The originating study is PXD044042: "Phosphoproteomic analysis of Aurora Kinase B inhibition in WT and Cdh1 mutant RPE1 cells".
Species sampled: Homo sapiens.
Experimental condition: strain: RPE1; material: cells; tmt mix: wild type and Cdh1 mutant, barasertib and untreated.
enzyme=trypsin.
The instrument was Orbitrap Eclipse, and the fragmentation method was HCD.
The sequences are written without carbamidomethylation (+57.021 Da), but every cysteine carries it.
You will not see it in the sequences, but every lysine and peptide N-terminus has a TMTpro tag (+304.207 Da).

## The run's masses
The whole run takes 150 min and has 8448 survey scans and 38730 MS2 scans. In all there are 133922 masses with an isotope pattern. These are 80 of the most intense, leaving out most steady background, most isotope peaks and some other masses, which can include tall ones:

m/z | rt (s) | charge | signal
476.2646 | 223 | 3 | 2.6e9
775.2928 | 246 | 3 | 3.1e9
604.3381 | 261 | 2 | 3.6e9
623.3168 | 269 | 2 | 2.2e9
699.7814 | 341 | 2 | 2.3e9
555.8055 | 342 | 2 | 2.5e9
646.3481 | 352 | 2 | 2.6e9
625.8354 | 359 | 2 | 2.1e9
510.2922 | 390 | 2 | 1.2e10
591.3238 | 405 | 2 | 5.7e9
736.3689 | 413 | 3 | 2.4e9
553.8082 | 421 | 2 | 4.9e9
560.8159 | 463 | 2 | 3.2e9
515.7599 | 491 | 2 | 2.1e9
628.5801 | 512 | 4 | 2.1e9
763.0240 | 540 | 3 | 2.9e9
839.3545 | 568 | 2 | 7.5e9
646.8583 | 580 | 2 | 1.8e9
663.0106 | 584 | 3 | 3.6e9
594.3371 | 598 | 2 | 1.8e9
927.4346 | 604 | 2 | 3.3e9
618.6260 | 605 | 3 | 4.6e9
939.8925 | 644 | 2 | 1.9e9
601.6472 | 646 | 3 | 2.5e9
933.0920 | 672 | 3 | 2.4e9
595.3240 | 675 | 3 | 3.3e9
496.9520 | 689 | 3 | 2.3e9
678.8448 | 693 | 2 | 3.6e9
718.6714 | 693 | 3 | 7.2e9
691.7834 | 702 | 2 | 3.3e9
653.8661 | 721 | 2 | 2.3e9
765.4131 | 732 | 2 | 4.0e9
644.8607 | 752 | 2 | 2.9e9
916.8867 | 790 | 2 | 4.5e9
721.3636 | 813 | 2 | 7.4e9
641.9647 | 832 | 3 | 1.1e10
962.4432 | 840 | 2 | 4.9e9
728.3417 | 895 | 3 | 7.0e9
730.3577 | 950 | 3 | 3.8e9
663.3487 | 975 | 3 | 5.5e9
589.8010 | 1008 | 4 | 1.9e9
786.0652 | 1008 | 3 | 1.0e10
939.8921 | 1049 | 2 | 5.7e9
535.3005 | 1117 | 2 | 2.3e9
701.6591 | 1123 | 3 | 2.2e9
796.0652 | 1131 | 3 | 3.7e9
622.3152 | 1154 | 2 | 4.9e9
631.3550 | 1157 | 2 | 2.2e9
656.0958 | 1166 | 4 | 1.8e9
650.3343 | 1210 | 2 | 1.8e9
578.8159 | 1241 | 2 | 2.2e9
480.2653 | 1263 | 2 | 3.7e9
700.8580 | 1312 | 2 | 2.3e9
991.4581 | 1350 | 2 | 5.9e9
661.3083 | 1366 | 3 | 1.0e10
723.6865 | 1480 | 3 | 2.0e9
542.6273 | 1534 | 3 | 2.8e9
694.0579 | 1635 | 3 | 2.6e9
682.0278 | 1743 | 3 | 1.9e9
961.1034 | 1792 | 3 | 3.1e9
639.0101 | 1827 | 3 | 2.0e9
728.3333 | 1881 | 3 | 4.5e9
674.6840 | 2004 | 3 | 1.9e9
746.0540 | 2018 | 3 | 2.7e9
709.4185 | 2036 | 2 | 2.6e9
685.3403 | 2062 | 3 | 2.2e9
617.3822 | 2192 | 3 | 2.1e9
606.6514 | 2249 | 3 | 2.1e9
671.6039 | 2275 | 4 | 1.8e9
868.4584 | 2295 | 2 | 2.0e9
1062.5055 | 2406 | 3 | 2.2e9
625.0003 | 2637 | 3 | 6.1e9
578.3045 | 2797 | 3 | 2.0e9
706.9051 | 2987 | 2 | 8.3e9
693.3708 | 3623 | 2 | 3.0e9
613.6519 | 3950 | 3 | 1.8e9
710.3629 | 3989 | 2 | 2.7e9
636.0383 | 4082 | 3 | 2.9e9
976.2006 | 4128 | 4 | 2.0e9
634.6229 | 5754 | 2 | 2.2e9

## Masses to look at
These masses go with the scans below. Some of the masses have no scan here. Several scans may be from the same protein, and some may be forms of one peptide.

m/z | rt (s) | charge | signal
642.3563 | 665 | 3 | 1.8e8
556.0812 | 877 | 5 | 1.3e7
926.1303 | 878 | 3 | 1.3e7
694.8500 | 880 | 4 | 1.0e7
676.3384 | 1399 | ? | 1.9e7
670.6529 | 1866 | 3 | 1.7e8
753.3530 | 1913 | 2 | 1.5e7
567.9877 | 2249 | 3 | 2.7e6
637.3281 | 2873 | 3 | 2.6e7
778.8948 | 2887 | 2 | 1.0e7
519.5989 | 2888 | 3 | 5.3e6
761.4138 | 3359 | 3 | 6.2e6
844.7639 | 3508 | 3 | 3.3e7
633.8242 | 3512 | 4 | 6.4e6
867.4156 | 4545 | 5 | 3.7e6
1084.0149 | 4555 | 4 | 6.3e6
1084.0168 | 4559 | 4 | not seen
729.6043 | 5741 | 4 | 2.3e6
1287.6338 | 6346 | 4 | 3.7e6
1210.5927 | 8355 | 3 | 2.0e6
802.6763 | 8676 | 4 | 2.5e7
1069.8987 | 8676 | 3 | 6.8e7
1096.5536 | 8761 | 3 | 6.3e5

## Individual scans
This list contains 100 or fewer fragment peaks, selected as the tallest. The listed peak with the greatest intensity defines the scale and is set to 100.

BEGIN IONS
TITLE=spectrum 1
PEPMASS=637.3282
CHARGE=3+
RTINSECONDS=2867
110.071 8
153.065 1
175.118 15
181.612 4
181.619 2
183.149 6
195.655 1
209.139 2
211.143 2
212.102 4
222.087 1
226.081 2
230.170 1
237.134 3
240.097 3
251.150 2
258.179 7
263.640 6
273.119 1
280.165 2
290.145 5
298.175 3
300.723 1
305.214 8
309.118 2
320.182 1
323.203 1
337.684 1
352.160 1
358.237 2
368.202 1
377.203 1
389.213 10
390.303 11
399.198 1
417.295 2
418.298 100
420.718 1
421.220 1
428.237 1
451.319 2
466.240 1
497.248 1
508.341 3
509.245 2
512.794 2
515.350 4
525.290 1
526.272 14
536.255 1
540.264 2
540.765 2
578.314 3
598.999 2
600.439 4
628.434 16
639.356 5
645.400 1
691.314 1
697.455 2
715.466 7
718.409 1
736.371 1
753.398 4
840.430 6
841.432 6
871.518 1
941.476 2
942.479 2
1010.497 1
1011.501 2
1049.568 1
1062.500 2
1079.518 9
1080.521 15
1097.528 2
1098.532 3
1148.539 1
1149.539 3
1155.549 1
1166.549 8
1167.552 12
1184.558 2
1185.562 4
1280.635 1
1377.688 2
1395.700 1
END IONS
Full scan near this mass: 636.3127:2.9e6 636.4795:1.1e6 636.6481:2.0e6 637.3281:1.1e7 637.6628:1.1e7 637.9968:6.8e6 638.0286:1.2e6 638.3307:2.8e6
Candidate peptides:
1. LPISSS[Phospho]TSNLHVDR (moderate, 75%)
2. LPISS[Phospho]STSNLHVDR (very low, 25%)
Too few site-determining ions to place the modification firmly.
From: Tetratricopeptide repeat protein 7B (TTC7B, Q86TV6)
Annotation (first sequence): immonium H = 110.071 | y1 = 175.118 | int. PI-CO = 183.149 | int. HV-CO = 209.139 | int. PI = 211.143 | int. HV = 237.134 | int. LH = 251.150 | y4++ = 263.640 | y2-NH3 = 273.119 | int. PIS-H2O = 280.165 | y2 = 290.145 | int. PIS = 298.175 | intact tag = 305.214 | y5++ = 320.182 | int. HVD = 352.160 | y6++ = 377.203 | y3 = 389.213 | a1 = 390.303 | b1 = 418.298 | y7++ = 420.718 | y7++ isotope = 421.220 | y4-NH3 = 509.245 | b2 = 515.350 | y4 = 526.272 | a3 = 600.439 | b3 = 628.434 | y5 = 639.356 | b4-H2O = 697.455 | b4 = 715.466 | y6-NH3 = 736.371 | y6 = 753.398 | y7 = 840.430 | y7 isotope = 841.432 | b6-H3PO4 = 871.518 | y8 = 941.476 | y8 isotope = 942.479 | y9-H3PO4 = 1010.497 | y10-H3PO4 = 1097.528 | y11-H3PO4 = 1184.558

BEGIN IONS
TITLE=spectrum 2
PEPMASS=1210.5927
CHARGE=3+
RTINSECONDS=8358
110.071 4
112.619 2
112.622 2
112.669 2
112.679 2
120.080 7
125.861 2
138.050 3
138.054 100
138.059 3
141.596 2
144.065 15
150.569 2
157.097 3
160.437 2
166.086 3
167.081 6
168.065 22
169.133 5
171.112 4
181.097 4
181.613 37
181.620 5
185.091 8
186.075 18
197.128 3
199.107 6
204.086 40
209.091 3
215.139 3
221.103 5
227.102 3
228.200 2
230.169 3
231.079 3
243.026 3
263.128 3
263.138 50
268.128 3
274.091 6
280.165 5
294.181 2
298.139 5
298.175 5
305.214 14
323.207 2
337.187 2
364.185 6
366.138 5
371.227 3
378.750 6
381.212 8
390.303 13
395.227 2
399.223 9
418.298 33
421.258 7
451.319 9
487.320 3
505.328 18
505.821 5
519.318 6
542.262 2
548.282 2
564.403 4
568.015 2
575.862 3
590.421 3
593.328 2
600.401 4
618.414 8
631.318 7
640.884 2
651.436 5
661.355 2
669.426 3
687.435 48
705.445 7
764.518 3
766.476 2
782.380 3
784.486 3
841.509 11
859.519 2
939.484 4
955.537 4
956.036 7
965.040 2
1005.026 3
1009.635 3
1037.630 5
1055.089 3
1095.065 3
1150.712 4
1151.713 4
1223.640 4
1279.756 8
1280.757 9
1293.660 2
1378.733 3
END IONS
Candidate peptides: unidentified

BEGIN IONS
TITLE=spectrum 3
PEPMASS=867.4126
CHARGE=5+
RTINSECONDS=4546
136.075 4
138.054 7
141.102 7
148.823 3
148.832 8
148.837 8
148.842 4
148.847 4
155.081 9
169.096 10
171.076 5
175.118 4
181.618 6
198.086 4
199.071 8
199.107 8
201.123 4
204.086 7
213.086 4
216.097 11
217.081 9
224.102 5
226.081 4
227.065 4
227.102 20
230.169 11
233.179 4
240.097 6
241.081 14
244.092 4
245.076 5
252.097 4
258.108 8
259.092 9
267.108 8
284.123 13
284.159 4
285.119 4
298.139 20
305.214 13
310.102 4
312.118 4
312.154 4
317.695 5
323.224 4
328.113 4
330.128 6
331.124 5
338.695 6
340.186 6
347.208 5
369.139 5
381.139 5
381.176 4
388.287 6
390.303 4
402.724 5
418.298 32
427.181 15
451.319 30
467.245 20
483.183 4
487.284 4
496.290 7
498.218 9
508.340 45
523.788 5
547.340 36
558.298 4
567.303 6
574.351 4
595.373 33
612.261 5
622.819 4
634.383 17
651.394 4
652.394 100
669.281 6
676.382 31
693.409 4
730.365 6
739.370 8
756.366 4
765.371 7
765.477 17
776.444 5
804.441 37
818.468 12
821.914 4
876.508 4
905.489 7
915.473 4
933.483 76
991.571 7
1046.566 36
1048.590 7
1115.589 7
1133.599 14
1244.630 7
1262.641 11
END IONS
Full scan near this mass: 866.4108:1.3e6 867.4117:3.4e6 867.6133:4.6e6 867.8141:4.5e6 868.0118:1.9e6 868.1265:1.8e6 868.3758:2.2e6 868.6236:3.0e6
Candidate peptides:
1. IEEQELSENTS[Phospho]LPAEEANGSLSEEEANGPELGSGK (very low, 30%)
2. IEEQELSENTSLPAEEANGS[Phospho]LSEEEANGPELGSGK (very low, 20%)
3. IEEQELSENTSLPAEEANGSLS[Phospho]EEEANGPELGSGK (very low, 20%)
4. IEEQELSENT[Phospho]SLPAEEANGSLSEEEANGPELGSGK (very low, 15%)
Too few site-determining ions to place the modification firmly.
From: Telomerase Cajal body protein 1 (WRAP53, Q9BUR4)
Annotation (first sequence): int. PA-CO = 141.102 | int. GP = 155.081 | int. PA = 169.096 | int. NT-H2O = 198.086 | int. SE-H2O = 199.071 | int. PE-CO = 199.107 | int. LS = 201.123 | int. NT = 216.097 | int. SE = 217.081 | int. EN-H2O = 226.081 | int. PE = 227.102 | int. EQ-H2O = 240.097 | int. EE-H2O = 241.081 | int. EN = 244.092 | int. EQ = 258.108 | int. EE = 259.092 | int. GPE = 284.123 | int. PAE = 298.139 | intact tag = 305.214 | int. AEE-H2O = 312.118 | y4-H2O++ = 317.695 | int. AEE = 330.128 | int. SEN = 331.124 | int. PEL = 340.186 | a1 = 390.303 | b1 = 418.298 | int. PAEE = 427.181 | y1 = 451.319 | y7-H2O++ = 487.284 | y7++ = 496.290 | int. PAEEA = 498.218 | y2 = 508.340 | b2 = 547.340 | y3 = 595.373 | int. PAEEAN = 612.261 | y4-H2O = 634.383 | y4 = 652.394 | b3 = 676.382 | y5 = 765.477 | a4 = 776.444 | b4 = 804.441 | y6-H2O = 876.508 | a5 = 905.489 | b5-H2O = 915.473 | b5 = 933.483 | y7 = 991.571 | b6 = 1046.566 | y8 = 1048.590 | b7-H2O = 1115.589 | b7 = 1133.599 | b8-H2O = 1244.630 | b8 = 1262.641

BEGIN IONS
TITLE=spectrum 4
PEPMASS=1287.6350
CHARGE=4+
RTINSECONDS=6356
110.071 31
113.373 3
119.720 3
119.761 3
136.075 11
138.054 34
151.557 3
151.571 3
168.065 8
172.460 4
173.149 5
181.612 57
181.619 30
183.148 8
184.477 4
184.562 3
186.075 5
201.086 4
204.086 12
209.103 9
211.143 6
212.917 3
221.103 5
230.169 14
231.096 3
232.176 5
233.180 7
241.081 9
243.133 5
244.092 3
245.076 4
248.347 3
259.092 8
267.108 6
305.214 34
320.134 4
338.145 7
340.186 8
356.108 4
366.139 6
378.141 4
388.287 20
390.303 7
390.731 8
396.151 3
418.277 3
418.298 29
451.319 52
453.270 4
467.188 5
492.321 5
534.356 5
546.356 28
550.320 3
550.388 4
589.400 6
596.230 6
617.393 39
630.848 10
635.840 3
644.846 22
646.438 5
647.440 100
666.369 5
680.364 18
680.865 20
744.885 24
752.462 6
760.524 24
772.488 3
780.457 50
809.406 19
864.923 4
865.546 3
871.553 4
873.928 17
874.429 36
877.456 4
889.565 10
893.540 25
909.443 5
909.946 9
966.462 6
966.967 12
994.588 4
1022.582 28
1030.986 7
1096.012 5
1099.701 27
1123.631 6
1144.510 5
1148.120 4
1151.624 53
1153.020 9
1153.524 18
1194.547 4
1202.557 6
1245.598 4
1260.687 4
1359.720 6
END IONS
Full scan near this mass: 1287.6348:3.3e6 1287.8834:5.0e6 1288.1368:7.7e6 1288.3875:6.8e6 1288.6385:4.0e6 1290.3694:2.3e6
Candidate peptides:
1. LQAYLEEHAEEEANEEDVLGDET[Phospho]EEEETKPIELPVK (low, 50%)
2. LQAYLEEHAEEEANEEDVLGDETEEEET[Phospho]KPIELPVK (low, 50%)
Too few site-determining ions to place the modification firmly.
From: SAP domain-containing ribonucleoprotein (SARNP, P82979)
Annotation (first sequence): immonium H = 110.071 | immonium Y = 136.075 | int. PI-CO = 183.148 | int. AE = 201.086 | int. HA = 209.103 | int. PI = 211.143 | int. ET = 231.096 | int. EE-H2O = 241.081 | int. LE = 243.133 | int. NE = 244.092 | int. ED = 245.076 | int. EE = 259.092 | int. EH = 267.108 | intact tag = 305.214 | int. EHA-H2O = 320.134 | int. EHA = 338.145 | int. PIE = 340.186 | int. EEH-H2O = 378.141 | a1 = 390.303 | int. EEH = 396.151 | b1 = 418.298 | y1 = 451.319 | int. PIEL = 453.270 | int. EEHA = 467.188 | int. TK = 534.356 | b2 = 546.356 | int. PIELP = 550.320 | y2 = 550.388 | a3 = 589.400 | b3 = 617.393 | b8-H2O++ = 635.840 | b8++ = 644.846 | y3 = 647.440 | b9++ = 680.364 | b9++ isotope = 680.865 | b10++ = 744.885 | a4 = 752.462 | y4 = 760.524 | int. KPIE = 772.488 | b4 = 780.457 | b11++ = 809.406 | b12-H2O++ = 864.923 | a5 = 865.546 | y5-H2O = 871.553 | b12++ = 873.928 | b12++ isotope = 874.429 | y5 = 889.565 | b5 = 893.540 | b13++ = 909.443 | b13++ isotope = 909.946 | b14++ = 966.462 | b14++ isotope = 966.967 | a6 = 994.588 | b6 = 1022.582 | b15++ = 1030.986 | y7 = 1099.701 | a7 = 1123.631 | b17-NH3++ = 1144.510 | b7 = 1151.624 | b17++ = 1153.020 | b17++ isotope = 1153.524 | b18++ = 1202.557 | b9 = 1359.720

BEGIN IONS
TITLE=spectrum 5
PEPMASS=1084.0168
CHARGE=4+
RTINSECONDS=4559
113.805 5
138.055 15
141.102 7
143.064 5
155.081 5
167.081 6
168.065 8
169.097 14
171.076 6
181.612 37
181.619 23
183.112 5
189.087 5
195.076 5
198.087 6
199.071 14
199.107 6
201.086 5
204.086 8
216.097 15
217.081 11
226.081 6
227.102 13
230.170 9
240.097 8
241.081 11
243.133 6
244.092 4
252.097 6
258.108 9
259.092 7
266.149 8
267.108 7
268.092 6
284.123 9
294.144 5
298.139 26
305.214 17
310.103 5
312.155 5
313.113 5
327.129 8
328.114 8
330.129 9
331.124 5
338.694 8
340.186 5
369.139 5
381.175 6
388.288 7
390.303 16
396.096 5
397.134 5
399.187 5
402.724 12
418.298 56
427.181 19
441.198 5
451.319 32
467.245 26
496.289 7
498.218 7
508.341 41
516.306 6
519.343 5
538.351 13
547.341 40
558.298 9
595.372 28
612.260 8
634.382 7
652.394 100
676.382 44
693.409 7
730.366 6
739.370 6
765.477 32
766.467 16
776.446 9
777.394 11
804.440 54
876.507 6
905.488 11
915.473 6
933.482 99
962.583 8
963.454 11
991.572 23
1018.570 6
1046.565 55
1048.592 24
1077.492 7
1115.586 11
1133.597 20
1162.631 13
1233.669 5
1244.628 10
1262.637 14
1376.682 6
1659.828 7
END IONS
Candidate peptides:
1. IEEQELSENTS[Phospho]LPAEEANGSLSEEEANGPELGSGK (low, 55%)
2. IEEQELSENT[Phospho]SLPAEEANGSLSEEEANGPELGSGK (very low, 20%)
3. IEEQELSENTSLPAEEANGS[Phospho]LSEEEANGPELGSGK (very low, 10%)
4. IEEQELSENTSLPAEEANGSLS[Phospho]EEEANGPELGSGK (very low, 10%)
Too few site-determining ions to place the modification firmly.
From: Telomerase Cajal body protein 1 (WRAP53, Q9BUR4)
Annotation (first sequence): int. PA-CO = 141.102 | int. GP = 155.081 | int. PA = 169.097 | int. SE-CO = 189.087 | int. NT-H2O = 198.087 | int. SE-H2O = 199.071 | int. PE-CO = 199.107 | int. AE = 201.086 | int. NT = 216.097 | int. SE = 217.081 | int. EN-H2O = 226.081 | int. PE = 227.102 | int. EQ-H2O = 240.097 | int. EE-H2O = 241.081 | int. EL = 243.133 | int. EN = 244.092 | int. EQ = 258.108 | int. EE = 259.092 | int. GPE = 284.123 | int. PAE = 298.139 | intact tag = 305.214 | int. SEN-H2O = 313.113 | int. AEE = 330.129 | int. SEN = 331.124 | int. PEL = 340.186 | a1 = 390.303 | b1 = 418.298 | int. PAEE = 427.181 | y1 = 451.319 | y7++ = 496.289 | int. PAEEA = 498.218 | y2 = 508.341 | a2 = 519.343 | b2 = 547.341 | y3 = 595.372 | int. PAEEAN = 612.260 | y4-H2O = 634.382 | y4 = 652.394 | b3 = 676.382 | y5 = 765.477 | a4 = 776.446 | b4 = 804.440 | y6-H2O = 876.507 | a5 = 905.488 | b5-H2O = 915.473 | b5 = 933.482 | y7 = 991.572 | a6 = 1018.570 | b6 = 1046.565 | y8 = 1048.592 | b7-H2O = 1115.586 | b7 = 1133.597 | y9 = 1162.631 | y10 = 1233.669 | b8-H2O = 1244.628 | b8 = 1262.637 | b9 = 1376.682 | b12-H3PO4 = 1659.828

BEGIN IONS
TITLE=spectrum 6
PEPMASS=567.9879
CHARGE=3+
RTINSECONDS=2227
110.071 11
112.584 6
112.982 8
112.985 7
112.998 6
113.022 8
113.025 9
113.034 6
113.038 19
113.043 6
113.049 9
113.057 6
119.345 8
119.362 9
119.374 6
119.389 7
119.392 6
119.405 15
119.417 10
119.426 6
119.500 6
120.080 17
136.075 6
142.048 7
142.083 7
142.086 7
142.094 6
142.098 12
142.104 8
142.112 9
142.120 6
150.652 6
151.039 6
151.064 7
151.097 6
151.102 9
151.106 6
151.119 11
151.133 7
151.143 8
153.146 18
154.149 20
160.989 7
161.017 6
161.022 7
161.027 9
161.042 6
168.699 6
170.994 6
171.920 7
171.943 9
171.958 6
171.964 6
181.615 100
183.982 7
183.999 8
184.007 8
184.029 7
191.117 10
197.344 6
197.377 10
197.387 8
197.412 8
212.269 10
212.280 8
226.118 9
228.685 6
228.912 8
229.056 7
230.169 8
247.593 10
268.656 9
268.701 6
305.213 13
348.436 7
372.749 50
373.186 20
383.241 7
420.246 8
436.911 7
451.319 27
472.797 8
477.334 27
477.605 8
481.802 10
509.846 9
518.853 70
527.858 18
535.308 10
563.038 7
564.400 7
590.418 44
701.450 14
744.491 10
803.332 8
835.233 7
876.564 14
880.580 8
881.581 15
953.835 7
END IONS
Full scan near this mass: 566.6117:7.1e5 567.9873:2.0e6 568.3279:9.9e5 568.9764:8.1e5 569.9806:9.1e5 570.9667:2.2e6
Candidate peptides: no peptide assigned

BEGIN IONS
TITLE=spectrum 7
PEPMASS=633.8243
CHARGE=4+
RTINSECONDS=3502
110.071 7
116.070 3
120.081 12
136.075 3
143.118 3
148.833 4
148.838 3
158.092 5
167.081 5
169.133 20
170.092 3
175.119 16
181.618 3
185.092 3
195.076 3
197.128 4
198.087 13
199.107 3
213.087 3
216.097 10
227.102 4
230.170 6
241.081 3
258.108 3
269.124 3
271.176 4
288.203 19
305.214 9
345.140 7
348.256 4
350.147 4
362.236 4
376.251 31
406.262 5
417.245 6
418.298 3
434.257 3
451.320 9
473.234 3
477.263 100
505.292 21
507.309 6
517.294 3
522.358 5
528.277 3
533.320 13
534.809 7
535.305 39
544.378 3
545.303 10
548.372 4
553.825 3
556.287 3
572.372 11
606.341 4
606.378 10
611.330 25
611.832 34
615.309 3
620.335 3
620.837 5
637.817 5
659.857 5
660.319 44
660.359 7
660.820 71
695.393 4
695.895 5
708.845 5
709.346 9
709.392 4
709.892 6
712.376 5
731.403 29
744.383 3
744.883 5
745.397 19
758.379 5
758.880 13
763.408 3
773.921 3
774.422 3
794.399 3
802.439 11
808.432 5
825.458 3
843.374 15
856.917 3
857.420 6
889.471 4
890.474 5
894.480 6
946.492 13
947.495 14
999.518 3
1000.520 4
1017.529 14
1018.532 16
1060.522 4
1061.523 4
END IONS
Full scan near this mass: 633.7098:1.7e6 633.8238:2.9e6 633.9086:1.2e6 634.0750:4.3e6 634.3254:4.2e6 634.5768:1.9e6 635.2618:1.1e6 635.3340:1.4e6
Candidate peptides:
1. GDPPRLS[Phospho]PDPVAGSAVSQELR (very high, 99%)
From: Telomerase Cajal body protein 1 (WRAP53, Q9BUR4)
Annotation: y1-NH3 = 158.092 | y1 = 175.119 | int. AGS-H2O = 198.087 | int. AGS = 216.097 | y2-NH3 = 271.176 | y2 = 288.203 | intact tag = 305.214 | int. SQE = 345.140 | b1 = 362.236 | y3 = 417.245 | b2 = 477.263 | b7-H3PO4++ = 505.292 | y4-NH3 = 528.277 | y4 = 545.303 | b9-H3PO4++ = 611.330 | b9-H3PO4++ isotope = 611.832 | y5-NH3 = 615.309 | b10-H3PO4++ = 659.857 | b9++ = 660.319 | b10-H3PO4++ isotope = 660.359 | b10++ = 708.845 | b11-H3PO4++ = 709.392 | b11-H3PO4++ isotope = 709.892 | y6 = 731.403 | b11++ = 758.379 | y7 = 802.439 | b14-H2O++ = 856.917 | y8 = 889.471 | y9 = 946.492 | y9 isotope = 947.495 | y10-H2O = 999.518 | y10-H2O isotope = 1000.520 | y10 = 1017.529 | y10 isotope = 1018.532

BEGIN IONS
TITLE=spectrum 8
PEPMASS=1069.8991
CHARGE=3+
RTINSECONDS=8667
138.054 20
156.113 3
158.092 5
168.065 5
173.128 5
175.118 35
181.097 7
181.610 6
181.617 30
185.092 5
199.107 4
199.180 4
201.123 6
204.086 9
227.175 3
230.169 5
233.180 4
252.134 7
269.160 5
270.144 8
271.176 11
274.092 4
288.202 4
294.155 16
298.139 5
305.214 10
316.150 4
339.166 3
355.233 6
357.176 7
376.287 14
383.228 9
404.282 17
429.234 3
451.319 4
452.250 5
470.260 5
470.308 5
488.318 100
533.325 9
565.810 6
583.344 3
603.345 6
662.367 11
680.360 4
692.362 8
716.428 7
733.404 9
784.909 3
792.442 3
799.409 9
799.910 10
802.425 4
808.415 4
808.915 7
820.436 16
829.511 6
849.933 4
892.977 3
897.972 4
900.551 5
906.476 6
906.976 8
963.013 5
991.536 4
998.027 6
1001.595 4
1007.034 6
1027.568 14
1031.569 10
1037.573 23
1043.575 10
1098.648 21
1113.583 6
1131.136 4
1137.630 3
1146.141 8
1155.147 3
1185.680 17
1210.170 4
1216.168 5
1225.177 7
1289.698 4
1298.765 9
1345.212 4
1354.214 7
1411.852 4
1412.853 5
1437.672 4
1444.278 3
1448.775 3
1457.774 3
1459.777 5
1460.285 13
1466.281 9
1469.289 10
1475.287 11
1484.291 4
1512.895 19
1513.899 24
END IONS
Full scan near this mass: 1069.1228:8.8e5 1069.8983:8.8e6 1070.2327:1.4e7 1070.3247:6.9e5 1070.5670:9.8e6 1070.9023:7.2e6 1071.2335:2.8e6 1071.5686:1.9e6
Candidate peptides:
1. VEEASPGRPSS[Phospho]VDTLLSPTALIDSILR (moderate, 65%)
2. VEEASPGRPS[Phospho]SVDTLLSPTALIDSILR (very low, 30%)
Too few site-determining ions to place the modification firmly.
From: Heat shock factor protein 1 (HSF1, Q00613)
Annotation (first sequence): y1-NH3 = 158.092 | int. LS-CO = 173.128 | y1 = 175.118 | int. PT-H2O = 181.097 | int. SP = 185.092 | int. PT = 199.107 | int. LL-CO = 199.180 | int. LS = 201.123 | int. LL = 227.175 | int. PTA-H2O = 252.134 | int. PTA = 270.144 | y2-NH3 = 271.176 | y2 = 288.202 | int. VDT-H2O = 298.139 | intact tag = 305.214 | int. VDT = 316.150 | int. SPTA = 357.176 | a1 = 376.287 | int. PTAL = 383.228 | b1 = 404.282 | int. VDTL = 429.234 | y4-H2O = 470.308 | y4 = 488.318 | b2 = 533.325 | b8++ = 565.810 | y5 = 603.345 | b3 = 662.367 | b11-H3PO4++ = 692.362 | y6 = 716.428 | b4 = 733.404 | a5 = 792.442 | b13-H3PO4++ = 799.409 | b13-H3PO4++ isotope = 799.910 | b5-H2O = 802.425 | b5 = 820.436 | y7 = 829.511 | b14-H3PO4++ = 849.933 | y8 = 900.551 | b15-H3PO4++ = 906.476 | b15-H3PO4++ isotope = 906.976 | b16-H3PO4++ = 963.013 | y9 = 1001.595 | y10 = 1098.648 | b8-NH3 = 1113.583 | y11 = 1185.680 | y12 = 1298.765 | y13 = 1411.852 | y13 isotope = 1412.853 | y14 = 1512.895 | y14 isotope = 1513.899

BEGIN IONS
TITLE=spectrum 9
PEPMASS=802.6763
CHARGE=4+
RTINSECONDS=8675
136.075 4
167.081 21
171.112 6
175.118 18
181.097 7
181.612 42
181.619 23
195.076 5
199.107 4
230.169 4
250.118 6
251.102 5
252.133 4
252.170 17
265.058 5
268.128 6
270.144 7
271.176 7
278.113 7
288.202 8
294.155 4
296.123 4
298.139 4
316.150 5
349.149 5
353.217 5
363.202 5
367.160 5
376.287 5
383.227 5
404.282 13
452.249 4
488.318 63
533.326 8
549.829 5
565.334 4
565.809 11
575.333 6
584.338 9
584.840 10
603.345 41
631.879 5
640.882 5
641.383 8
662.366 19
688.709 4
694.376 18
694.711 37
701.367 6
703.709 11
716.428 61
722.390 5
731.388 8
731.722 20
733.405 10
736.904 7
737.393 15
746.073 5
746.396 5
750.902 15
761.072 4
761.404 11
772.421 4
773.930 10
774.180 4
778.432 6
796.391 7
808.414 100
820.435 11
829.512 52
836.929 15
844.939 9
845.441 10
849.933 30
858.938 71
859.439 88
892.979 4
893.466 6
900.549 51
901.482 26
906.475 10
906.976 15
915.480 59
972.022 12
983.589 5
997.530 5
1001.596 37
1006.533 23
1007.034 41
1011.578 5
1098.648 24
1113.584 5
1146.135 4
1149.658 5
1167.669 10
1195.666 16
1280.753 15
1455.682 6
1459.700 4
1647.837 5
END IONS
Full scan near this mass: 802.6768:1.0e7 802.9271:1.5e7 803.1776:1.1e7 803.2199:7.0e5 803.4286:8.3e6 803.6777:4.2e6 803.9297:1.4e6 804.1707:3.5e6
Candidate peptides:
1. VEEASPGRPSSVDTLLS[Phospho]PTALIDSILR (very high, 99%)
From: Heat shock factor protein 1 (HSF1, Q00613)
Annotation: int. PT-CO = 171.112 | y1 = 175.118 | int. PT-H2O = 181.097 | int. PT = 199.107 | int. PTA-H2O = 252.133 | int. S[Phospho]P = 265.058 | int. PTA = 270.144 | y2-NH3 = 271.176 | y2 = 288.202 | int. VDT-H2O = 298.139 | int. VDT = 316.150 | a1 = 376.287 | int. PTAL = 383.227 | b1 = 404.282 | y4 = 488.318 | b2 = 533.326 | y10++ = 549.829 | b8++ = 565.809 | y11-H3PO4++ = 584.338 | y11-H3PO4++ isotope = 584.840 | y5 = 603.345 | y12-H3PO4++ = 640.882 | y12-H3PO4++ isotope = 641.383 | b3 = 662.366 | b11++ = 701.367 | y6 = 716.428 | b4 = 733.405 | b12++ = 750.902 | b13++ = 808.414 | b5 = 820.435 | y7 = 829.512 | y15-H2O++ = 845.441 | b14-H2O++ = 849.933 | b14++ = 858.938 | b14++ isotope = 859.439 | y8 = 900.549 | b15-H2O++ = 906.475 | b15-H2O++ isotope = 906.976 | b15++ = 915.480 | b16++ = 972.022 | y9-H2O = 983.589 | y9 = 1001.596 | b17-H3PO4++ = 1006.533 | b17-H3PO4++ isotope = 1007.034 | y10 = 1098.648 | b8-NH3 = 1113.584 | y11-H3PO4 = 1167.669 | y12-H3PO4 = 1280.753

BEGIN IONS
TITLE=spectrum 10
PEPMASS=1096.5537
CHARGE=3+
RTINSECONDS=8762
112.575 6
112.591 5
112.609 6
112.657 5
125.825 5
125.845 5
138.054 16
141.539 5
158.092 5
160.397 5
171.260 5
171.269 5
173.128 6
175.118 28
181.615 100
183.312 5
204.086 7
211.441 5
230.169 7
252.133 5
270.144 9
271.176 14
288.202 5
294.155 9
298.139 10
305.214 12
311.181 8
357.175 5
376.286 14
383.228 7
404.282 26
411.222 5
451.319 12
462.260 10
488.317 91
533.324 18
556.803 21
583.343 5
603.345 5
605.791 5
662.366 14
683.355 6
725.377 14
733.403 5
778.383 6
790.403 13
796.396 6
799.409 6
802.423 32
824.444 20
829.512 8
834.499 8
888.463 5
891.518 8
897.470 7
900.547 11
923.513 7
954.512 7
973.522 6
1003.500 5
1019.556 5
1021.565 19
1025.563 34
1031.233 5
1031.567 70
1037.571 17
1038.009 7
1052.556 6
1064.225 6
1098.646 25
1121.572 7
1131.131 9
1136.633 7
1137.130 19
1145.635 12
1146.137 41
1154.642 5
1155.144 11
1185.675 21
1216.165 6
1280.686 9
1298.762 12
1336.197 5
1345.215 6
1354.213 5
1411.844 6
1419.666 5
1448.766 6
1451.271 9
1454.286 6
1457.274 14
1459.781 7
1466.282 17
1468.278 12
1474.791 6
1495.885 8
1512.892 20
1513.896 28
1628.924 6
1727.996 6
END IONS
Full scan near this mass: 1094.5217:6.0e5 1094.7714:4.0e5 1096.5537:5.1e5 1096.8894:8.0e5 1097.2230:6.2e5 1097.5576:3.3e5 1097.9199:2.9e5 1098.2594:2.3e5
Relative to scan 9, the neutral mass is about 79.96 Da heavier. Recurring here: that scan's b4, y1, y2, y4, y5, y7, y8 and y10. Shifted by that mass, divided by the ion's charge: that scan's b8++ to 605.791.
Candidate peptides:
1. VEEAS[Phospho]PGRPSS[Phospho]VDTLLSPTALIDSILR (low, 50%)
2. VEEAS[Phospho]PGRPS[Phospho]SVDTLLSPTALIDSILR (very low, 35%)
3. VEEAS[Phospho]PGRPSSVDT[Phospho]LLSPTALIDSILR (very low, 15%)
Too few site-determining ions to place the modification firmly.
From: Heat shock factor protein 1 (HSF1, Q00613)
Annotation (first sequence): y1-NH3 = 158.092 | y1 = 175.118 | int. PTA-H2O = 252.133 | int. PTA = 270.144 | y2-NH3 = 271.176 | y2 = 288.202 | intact tag = 305.214 | int. PGR = 311.181 | int. SPTA = 357.175 | a1 = 376.286 | int. PTAL = 383.228 | b1 = 404.282 | y4 = 488.317 | b2 = 533.324 | b8-H3PO4++ = 556.803 | y5 = 603.345 | b8++ = 605.791 | b3 = 662.366 | b4 = 733.403 | b5-H3PO4 = 802.423 | y7 = 829.512 | y8 = 900.547 | y10 = 1098.646 | y22-H3PO4++ = 1145.635 | y11 = 1185.675 | y12 = 1298.762 | y13 = 1411.844 | y14 = 1512.892 | y14 isotope = 1513.896
Probably mixed in: SADFVVESIGSEVGSLGFAIEGPSQAK, charge 3, m/z 1097.25; its peaks: y1 = 451.319 | b4 = 725.377 | b5 = 824.444 | y5 = 834.499 | y6 = 891.518 | b6 = 923.513 | b7 = 1052.556

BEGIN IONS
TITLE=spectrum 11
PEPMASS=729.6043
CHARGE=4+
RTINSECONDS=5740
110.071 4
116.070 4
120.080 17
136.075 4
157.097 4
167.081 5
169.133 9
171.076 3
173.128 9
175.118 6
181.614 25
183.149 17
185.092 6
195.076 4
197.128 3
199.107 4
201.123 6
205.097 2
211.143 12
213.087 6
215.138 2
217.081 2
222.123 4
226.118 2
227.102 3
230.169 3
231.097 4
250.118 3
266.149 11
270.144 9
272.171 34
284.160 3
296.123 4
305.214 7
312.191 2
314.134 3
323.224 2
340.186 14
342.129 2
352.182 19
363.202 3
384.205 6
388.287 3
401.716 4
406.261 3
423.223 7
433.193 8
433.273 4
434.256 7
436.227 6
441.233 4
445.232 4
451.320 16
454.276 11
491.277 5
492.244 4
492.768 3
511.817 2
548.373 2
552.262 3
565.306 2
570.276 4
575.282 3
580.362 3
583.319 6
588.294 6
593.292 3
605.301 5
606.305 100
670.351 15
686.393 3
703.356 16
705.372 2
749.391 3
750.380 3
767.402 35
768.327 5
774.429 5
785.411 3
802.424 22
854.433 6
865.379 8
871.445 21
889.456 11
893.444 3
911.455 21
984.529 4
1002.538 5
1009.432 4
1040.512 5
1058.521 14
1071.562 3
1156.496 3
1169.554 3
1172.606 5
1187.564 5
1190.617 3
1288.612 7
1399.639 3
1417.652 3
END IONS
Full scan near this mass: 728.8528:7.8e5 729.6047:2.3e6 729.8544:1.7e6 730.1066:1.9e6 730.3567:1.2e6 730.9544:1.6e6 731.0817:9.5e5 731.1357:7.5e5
Candidate peptides:
1. EGDPVSLSTPLETEFGSPSELS[Phospho]PR (very high, 99%)
From: Telomerase Cajal body protein 1 (WRAP53, Q9BUR4)
Annotation: immonium F = 120.080 | int. SP-CO = 157.097 | int. SP-H2O = 167.081 | int. PV-CO = 169.133 | int. SL-CO = 173.128 | y1 = 175.118 | int. PL-CO = 183.149 | int. SP = 185.092 | int. PV = 197.128 | int. TP = 199.107 | int. SL = 201.123 | int. FG = 205.097 | int. PL = 211.143 | int. DP = 213.087 | int. SE = 217.081 | int. ET = 231.097 | int. PVS-H2O = 266.149 | y2 = 272.171 | int. PVS = 284.160 | int. PSE-H2O = 296.123 | intact tag = 305.214 | int. TPL = 312.191 | int. PSE = 314.134 | int. PLE = 340.186 | y7-H3PO4++ = 384.205 | a1 = 406.261 | y7++ = 433.193 | b1 = 434.256 | int. TPLE = 441.233 | y4-H3PO4 = 454.276 | b2 = 491.277 | int. PLETE = 570.276 | y5-H3PO4 = 583.319 | b3-H2O = 588.294 | b3 = 606.305 | y6-H3PO4 = 670.351 | b4 = 703.356 | y7-H3PO4 = 767.402 | y6 = 768.327 | a5 = 774.429 | b5 = 802.424 | y8-H3PO4 = 854.433 | y7 = 865.379 | b6-H2O = 871.445 | b6 = 889.456 | y9-H3PO4 = 911.455 | b7-H2O = 984.529 | b7 = 1002.538 | y9 = 1009.432 | y10-H3PO4 = 1058.521 | b8-H2O = 1071.562 | y10 = 1156.496 | b9-H2O = 1172.606 | y11-H3PO4 = 1187.564 | b9 = 1190.617 | y12-H3PO4 = 1288.612 | y13-H3PO4 = 1417.652

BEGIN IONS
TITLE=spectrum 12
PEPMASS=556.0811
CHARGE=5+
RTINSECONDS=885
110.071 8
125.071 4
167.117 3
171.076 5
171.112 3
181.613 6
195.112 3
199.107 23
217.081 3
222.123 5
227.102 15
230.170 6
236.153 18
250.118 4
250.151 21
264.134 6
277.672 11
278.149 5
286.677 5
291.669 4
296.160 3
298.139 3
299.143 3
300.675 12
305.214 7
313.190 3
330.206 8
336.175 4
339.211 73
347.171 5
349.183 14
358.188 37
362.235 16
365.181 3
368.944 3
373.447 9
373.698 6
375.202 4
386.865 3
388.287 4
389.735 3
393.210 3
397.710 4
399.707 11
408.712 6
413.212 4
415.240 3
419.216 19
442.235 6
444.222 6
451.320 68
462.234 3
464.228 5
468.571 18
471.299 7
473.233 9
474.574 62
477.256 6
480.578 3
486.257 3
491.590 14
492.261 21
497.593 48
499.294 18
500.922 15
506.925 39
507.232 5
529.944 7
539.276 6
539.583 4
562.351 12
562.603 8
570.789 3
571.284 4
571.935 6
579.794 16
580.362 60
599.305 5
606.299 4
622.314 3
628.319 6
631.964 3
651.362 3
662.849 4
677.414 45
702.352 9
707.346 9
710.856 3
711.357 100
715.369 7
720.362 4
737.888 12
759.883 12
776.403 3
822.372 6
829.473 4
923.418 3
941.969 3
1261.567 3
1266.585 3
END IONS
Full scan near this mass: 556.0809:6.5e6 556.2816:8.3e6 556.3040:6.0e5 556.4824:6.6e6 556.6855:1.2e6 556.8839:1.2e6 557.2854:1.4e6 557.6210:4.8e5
Candidate peptides:
1. GHTDTEGRPPS[Phospho]PPPTSTPEK (very high, 98%)
From: Heat shock factor protein 1 (HSF1, Q00613)
Annotation: immonium H = 110.071 | int. PP-CO = 167.117 | int. PT-CO = 171.112 | int. PP = 195.112 | int. PT = 199.107 | int. TD = 217.081 | int. PE = 227.102 | b2++ = 250.151 | int. PPT-H2O = 278.149 | b3-H2O++ = 291.669 | int. PPT = 296.160 | b3++ = 300.675 | intact tag = 305.214 | y3-H2O++ = 330.206 | y3++ = 339.211 | b4-H2O++ = 349.183 | b4++ = 358.188 | b1 = 362.235 | b8+++ = 386.865 | y4++ = 389.735 | int. PPPT = 393.210 | b5-H2O++ = 399.707 | b5++ = 408.712 | b9+++ = 419.216 | int. TEGR = 444.222 | y1 = 451.320 | b6-H2O++ = 464.228 | a2 = 471.299 | b6++ = 473.233 | b2 = 499.294 | b11+++ = 507.232 | b12+++ = 539.583 | y2-H2O = 562.351 | b8-H2O++ = 570.789 | b8-NH3++ = 571.284 | b13+++ = 571.935 | b8++ = 579.794 | y2 = 580.362 | b9++ = 628.319 | y3 = 677.414 | b11-H3PO4++ = 711.357 | b4 = 715.369 | b12-H3PO4++ = 759.883

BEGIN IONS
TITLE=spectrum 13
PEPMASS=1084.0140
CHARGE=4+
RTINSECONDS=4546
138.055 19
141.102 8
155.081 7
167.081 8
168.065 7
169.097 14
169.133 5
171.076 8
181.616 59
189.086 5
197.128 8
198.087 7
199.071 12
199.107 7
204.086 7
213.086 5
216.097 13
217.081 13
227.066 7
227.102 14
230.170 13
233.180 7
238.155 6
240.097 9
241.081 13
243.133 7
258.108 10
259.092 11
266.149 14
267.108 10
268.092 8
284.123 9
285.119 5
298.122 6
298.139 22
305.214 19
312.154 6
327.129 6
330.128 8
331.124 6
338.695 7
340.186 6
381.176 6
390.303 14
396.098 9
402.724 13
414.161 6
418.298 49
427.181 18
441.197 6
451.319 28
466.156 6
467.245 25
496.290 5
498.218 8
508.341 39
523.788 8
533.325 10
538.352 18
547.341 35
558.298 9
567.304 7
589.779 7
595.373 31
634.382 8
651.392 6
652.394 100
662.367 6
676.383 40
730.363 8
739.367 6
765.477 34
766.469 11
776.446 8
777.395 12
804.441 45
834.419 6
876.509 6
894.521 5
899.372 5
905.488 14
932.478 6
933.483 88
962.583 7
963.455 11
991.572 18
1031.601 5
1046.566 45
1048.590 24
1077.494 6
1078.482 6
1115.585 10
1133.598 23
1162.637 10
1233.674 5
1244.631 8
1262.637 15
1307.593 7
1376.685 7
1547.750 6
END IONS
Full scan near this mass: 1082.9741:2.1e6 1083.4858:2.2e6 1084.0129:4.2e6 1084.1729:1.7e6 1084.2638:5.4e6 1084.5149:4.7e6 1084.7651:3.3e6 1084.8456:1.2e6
Candidate peptides:
1. IEEQELSENTS[Phospho]LPAEEANGSLSEEEANGPELGSGK (low, 45%)
2. IEEQELSENT[Phospho]SLPAEEANGSLSEEEANGPELGSGK (very low, 25%)
3. IEEQELSENTSLPAEEANGS[Phospho]LSEEEANGPELGSGK (very low, 15%)
4. IEEQELSENTSLPAEEANGSLS[Phospho]EEEANGPELGSGK (very low, 15%)
Too few site-determining ions to place the modification firmly.
From: Telomerase Cajal body protein 1 (WRAP53, Q9BUR4)
Annotation (first sequence): int. PA-CO = 141.102 | int. GP = 155.081 | int. PA = 169.097 | int. SE-CO = 189.086 | int. NT-H2O = 198.087 | int. SE-H2O = 199.071 | int. PE-CO = 199.107 | int. NT = 216.097 | int. SE = 217.081 | int. PE = 227.102 | int. EQ-H2O = 240.097 | int. EE-H2O = 241.081 | int. EL = 243.133 | int. EQ = 258.108 | int. EE = 259.092 | int. GPE = 284.123 | int. PAE = 298.139 | intact tag = 305.214 | int. AEE = 330.128 | int. SEN = 331.124 | int. PEL = 340.186 | a1 = 390.303 | b1 = 418.298 | int. PAEE = 427.181 | y1 = 451.319 | y7++ = 496.290 | int. PAEEA = 498.218 | y2 = 508.341 | b2 = 547.341 | y3 = 595.373 | y4-H2O = 634.382 | y4 = 652.394 | b3 = 676.383 | y5 = 765.477 | a4 = 776.446 | b4 = 804.441 | y6-H2O = 876.509 | y6 = 894.521 | a5 = 905.488 | b5 = 933.483 | y7 = 991.572 | b6 = 1046.566 | y8 = 1048.590 | b7-H2O = 1115.585 | b7 = 1133.598 | y9 = 1162.637 | y10 = 1233.674 | b8-H2O = 1244.631 | b8 = 1262.637 | b9 = 1376.685

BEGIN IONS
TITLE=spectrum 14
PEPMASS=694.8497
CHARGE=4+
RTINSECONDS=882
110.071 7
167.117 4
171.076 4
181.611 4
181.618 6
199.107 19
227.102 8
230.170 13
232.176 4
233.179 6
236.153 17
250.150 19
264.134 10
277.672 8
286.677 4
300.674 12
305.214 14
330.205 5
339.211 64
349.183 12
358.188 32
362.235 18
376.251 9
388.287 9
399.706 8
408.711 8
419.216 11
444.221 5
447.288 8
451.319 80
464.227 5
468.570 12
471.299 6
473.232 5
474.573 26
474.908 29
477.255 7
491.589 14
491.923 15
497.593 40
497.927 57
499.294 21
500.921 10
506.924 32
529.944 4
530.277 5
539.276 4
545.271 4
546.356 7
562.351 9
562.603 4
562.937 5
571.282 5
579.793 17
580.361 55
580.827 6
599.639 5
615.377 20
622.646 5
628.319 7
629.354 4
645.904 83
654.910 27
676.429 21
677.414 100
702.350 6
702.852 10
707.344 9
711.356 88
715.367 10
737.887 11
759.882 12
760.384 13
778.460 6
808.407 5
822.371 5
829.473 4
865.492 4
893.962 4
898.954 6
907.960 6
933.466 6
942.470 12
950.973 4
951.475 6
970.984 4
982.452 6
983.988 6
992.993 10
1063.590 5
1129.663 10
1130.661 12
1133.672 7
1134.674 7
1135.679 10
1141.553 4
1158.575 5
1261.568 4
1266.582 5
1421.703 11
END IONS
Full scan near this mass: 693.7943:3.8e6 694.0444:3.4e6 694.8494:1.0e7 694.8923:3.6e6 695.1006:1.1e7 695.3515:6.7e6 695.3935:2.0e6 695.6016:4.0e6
Same neutral mass as scan 12, at another charge and at about the same time. Shared peaks include that scan's b6++, b8++, b9++, b9+++, y1, y2, y3 and y3++.
Candidate peptides:
1. GHTDTEGRPPS[Phospho]PPPTSTPEK (very high, 99%)
From: Heat shock factor protein 1 (HSF1, Q00613)
Annotation: immonium H = 110.071 | int. PT = 199.107 | int. PE = 227.102 | b2++ = 250.150 | b3++ = 300.674 | intact tag = 305.214 | y3-H2O++ = 330.205 | y3++ = 339.211 | b4-H2O++ = 349.183 | b4++ = 358.188 | b1 = 362.235 | b5-H2O++ = 399.706 | b5++ = 408.711 | b9+++ = 419.216 | int. TEGR = 444.221 | y1 = 451.319 | b6-H2O++ = 464.227 | a2 = 471.299 | b6++ = 473.232 | b2 = 499.294 | y2-H2O = 562.351 | b8-NH3++ = 571.282 | b8++ = 579.793 | y2 = 580.361 | y8++ = 580.827 | b9++ = 628.319 | y9++ = 629.354 | y3 = 677.414 | b11-H3PO4++ = 711.356 | b4 = 715.367 | b12-H3PO4++ = 759.882 | b12-H3PO4++ isotope = 760.384 | y4 = 778.460 | b13-H3PO4++ = 808.407 | y5 = 865.492 | y14-NH3++ = 907.960 | b16-H3PO4++ = 950.973 | b16-H3PO4++ isotope = 951.475 | y7 = 1063.590 | b8-NH3 = 1141.553 | b8 = 1158.575 | b11-H3PO4 = 1421.703

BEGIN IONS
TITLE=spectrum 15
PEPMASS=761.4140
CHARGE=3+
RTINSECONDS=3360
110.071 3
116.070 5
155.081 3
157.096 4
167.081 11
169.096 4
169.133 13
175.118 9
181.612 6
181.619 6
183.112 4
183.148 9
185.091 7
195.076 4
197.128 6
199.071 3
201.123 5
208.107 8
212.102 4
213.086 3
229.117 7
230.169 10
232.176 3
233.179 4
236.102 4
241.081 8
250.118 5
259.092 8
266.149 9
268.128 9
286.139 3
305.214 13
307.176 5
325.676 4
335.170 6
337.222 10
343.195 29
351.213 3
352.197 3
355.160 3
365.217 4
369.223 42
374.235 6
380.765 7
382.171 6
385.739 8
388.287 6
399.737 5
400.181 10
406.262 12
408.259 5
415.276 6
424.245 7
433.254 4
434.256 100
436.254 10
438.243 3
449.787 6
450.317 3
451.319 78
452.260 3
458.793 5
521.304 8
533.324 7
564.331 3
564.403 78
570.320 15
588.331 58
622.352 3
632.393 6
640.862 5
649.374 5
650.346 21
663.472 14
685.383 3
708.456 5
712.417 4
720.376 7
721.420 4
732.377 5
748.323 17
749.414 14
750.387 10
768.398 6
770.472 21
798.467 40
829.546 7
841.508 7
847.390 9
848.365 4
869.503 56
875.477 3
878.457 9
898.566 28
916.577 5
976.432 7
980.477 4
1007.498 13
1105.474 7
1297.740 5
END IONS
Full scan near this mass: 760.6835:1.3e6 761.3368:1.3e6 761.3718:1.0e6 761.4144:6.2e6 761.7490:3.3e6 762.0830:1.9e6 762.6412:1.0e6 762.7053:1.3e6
Candidate peptides:
1. EPGPIAPSTNSS[Phospho]PVLK (very high, 98%)
From: Separin (ESPL1, Q14674)
Annotation: int. PG = 155.081 | int. PS-CO = 157.096 | int. PS-H2O = 167.081 | int. AP = 169.096 | int. PV-CO = 169.133 | int. PS = 185.091 | int. PV = 197.128 | int. PST-H2O = 268.128 | int. PST = 286.139 | intact tag = 305.214 | int. PGPI = 365.217 | y4++ = 380.765 | int. PSTN = 400.181 | a1 = 406.262 | y5-H3PO4++ = 415.276 | b1 = 434.256 | int. PGPIA = 436.254 | y1 = 451.319 | y6-H3PO4++ = 458.793 | y2 = 564.403 | b3-H2O = 570.320 | b3 = 588.331 | y3 = 663.472 | b4 = 685.383 | a5 = 770.472 | b5 = 798.467 | y5-H3PO4 = 829.546 | a6 = 841.508 | b6 = 869.503 | y6-H3PO4 = 916.577

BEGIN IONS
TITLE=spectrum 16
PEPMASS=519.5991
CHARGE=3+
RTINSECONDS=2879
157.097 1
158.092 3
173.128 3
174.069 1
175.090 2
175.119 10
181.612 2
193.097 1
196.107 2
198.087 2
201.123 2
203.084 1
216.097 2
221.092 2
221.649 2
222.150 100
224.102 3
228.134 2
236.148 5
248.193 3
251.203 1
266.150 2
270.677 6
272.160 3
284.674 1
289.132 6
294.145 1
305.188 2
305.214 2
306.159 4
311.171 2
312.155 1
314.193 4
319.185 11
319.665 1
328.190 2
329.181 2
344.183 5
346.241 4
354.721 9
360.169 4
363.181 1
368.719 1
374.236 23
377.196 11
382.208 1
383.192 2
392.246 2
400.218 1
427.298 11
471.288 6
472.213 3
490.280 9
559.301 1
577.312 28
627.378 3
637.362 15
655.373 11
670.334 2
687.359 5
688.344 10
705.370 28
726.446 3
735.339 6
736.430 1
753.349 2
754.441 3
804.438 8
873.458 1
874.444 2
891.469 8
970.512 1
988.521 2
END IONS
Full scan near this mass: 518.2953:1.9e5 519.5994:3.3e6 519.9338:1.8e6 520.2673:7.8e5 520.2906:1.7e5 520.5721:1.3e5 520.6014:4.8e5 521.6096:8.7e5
Candidate peptides:
1. S[Phospho]PPSVQSLAMR (very high, 99%)
From: Histone-lysine N-methyltransferase EHMT2 (EHMT2, Q96KQ7)
Annotation: y1-NH3 = 158.092 | int. SL-CO = 173.128 | int. AM-CO = 175.090 | y1 = 175.119 | int. QS-H2O = 198.087 | int. SL = 201.123 | int. AM = 203.084 | int. QS = 216.097 | int. VQ = 228.134 | int. SLA = 272.160 | y2-NH3 = 289.132 | intact tag = 305.214 | y2 = 306.159 | int. QSL-H2O = 311.171 | int. QSL = 329.181 | y6-H2O++ = 344.183 | y3-NH3 = 360.169 | y3 = 377.196 | int. QSLA = 400.218 | b2-H3PO4 = 471.288 | b1 = 472.213 | y4 = 490.280 | y5-H2O = 559.301 | y5 = 577.312 | b4-H3PO4 = 655.373 | y6-H2O = 687.359 | y6-NH3 = 688.344 | y6 = 705.370 | b4-H2O = 735.339 | b4 = 753.349 | b5-H3PO4 = 754.441 | y7 = 804.438 | y8-H2O = 873.458 | y8-NH3 = 874.444 | y8 = 891.469 | y9-H2O = 970.512 | y9 = 988.521

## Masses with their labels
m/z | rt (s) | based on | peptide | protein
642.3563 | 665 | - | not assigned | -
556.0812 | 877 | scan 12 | GHTDTEGRPPS[Phospho]PPPTSTPEK | HSF1
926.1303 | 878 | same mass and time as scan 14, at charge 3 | GHTDTEGRPPS[Phospho]PPPTSTPEK | HSF1
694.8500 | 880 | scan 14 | GHTDTEGRPPS[Phospho]PPPTSTPEK | HSF1
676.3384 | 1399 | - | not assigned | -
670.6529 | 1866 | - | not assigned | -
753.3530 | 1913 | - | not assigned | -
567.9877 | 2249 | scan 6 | not assigned | -
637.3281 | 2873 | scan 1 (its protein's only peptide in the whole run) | LPISSS[Phospho]TSNLHVDR (site uncertain) | TTC7B (rests on one peptide)
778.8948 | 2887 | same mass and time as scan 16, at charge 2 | S[Phospho]PPSVQSLAMR | EHMT2
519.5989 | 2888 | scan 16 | S[Phospho]PPSVQSLAMR | EHMT2
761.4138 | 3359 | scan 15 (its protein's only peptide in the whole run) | EPGPIAPSTNSS[Phospho]PVLK | ESPL1 (rests on one peptide)
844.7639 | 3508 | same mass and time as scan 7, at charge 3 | GDPPRLS[Phospho]PDPVAGSAVSQELR | WRAP53
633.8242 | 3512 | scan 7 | GDPPRLS[Phospho]PDPVAGSAVSQELR | WRAP53
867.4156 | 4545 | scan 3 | IEEQELSENTS[Phospho]LPAEEANGSLSEEEANGPELGSGK (site uncertain) | WRAP53
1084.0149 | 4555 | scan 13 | IEEQELSENTS[Phospho]LPAEEANGSLSEEEANGPELGSGK (site uncertain) | WRAP53
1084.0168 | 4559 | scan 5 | IEEQELSENTS[Phospho]LPAEEANGSLSEEEANGPELGSGK (site uncertain) | WRAP53
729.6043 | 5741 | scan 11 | EGDPVSLSTPLETEFGSPSELS[Phospho]PR | WRAP53
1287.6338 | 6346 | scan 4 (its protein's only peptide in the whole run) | LQAYLEEHAEEEANEEDVLGDET[Phospho]EEEETKPIELPVK (site uncertain) | SARNP (rests on one peptide)
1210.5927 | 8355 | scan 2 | not assigned | -
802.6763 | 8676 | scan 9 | VEEASPGRPSSVDTLLS[Phospho]PTALIDSILR | HSF1
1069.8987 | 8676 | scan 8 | VEEASPGRPSS[Phospho]VDTLLSPTALIDSILR (site uncertain) | HSF1
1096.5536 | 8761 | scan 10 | VEEAS[Phospho]PGRPSS[Phospho]VDTLLSPTALIDSILR (site uncertain) | HSF1

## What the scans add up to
- Scans 3, 5, 7, 11 and 13: 3 peptides of Telomerase Cajal body protein 1 (WRAP53, Q9BUR4). These scans cover residues 48-127 of its 548 residues.
- Scans 8, 9, 10, 12 and 14: 2 peptides of Heat shock factor protein 1 (HSF1, Q00613). These scans cover residues 310-336 and 353-372 of its 529 residues.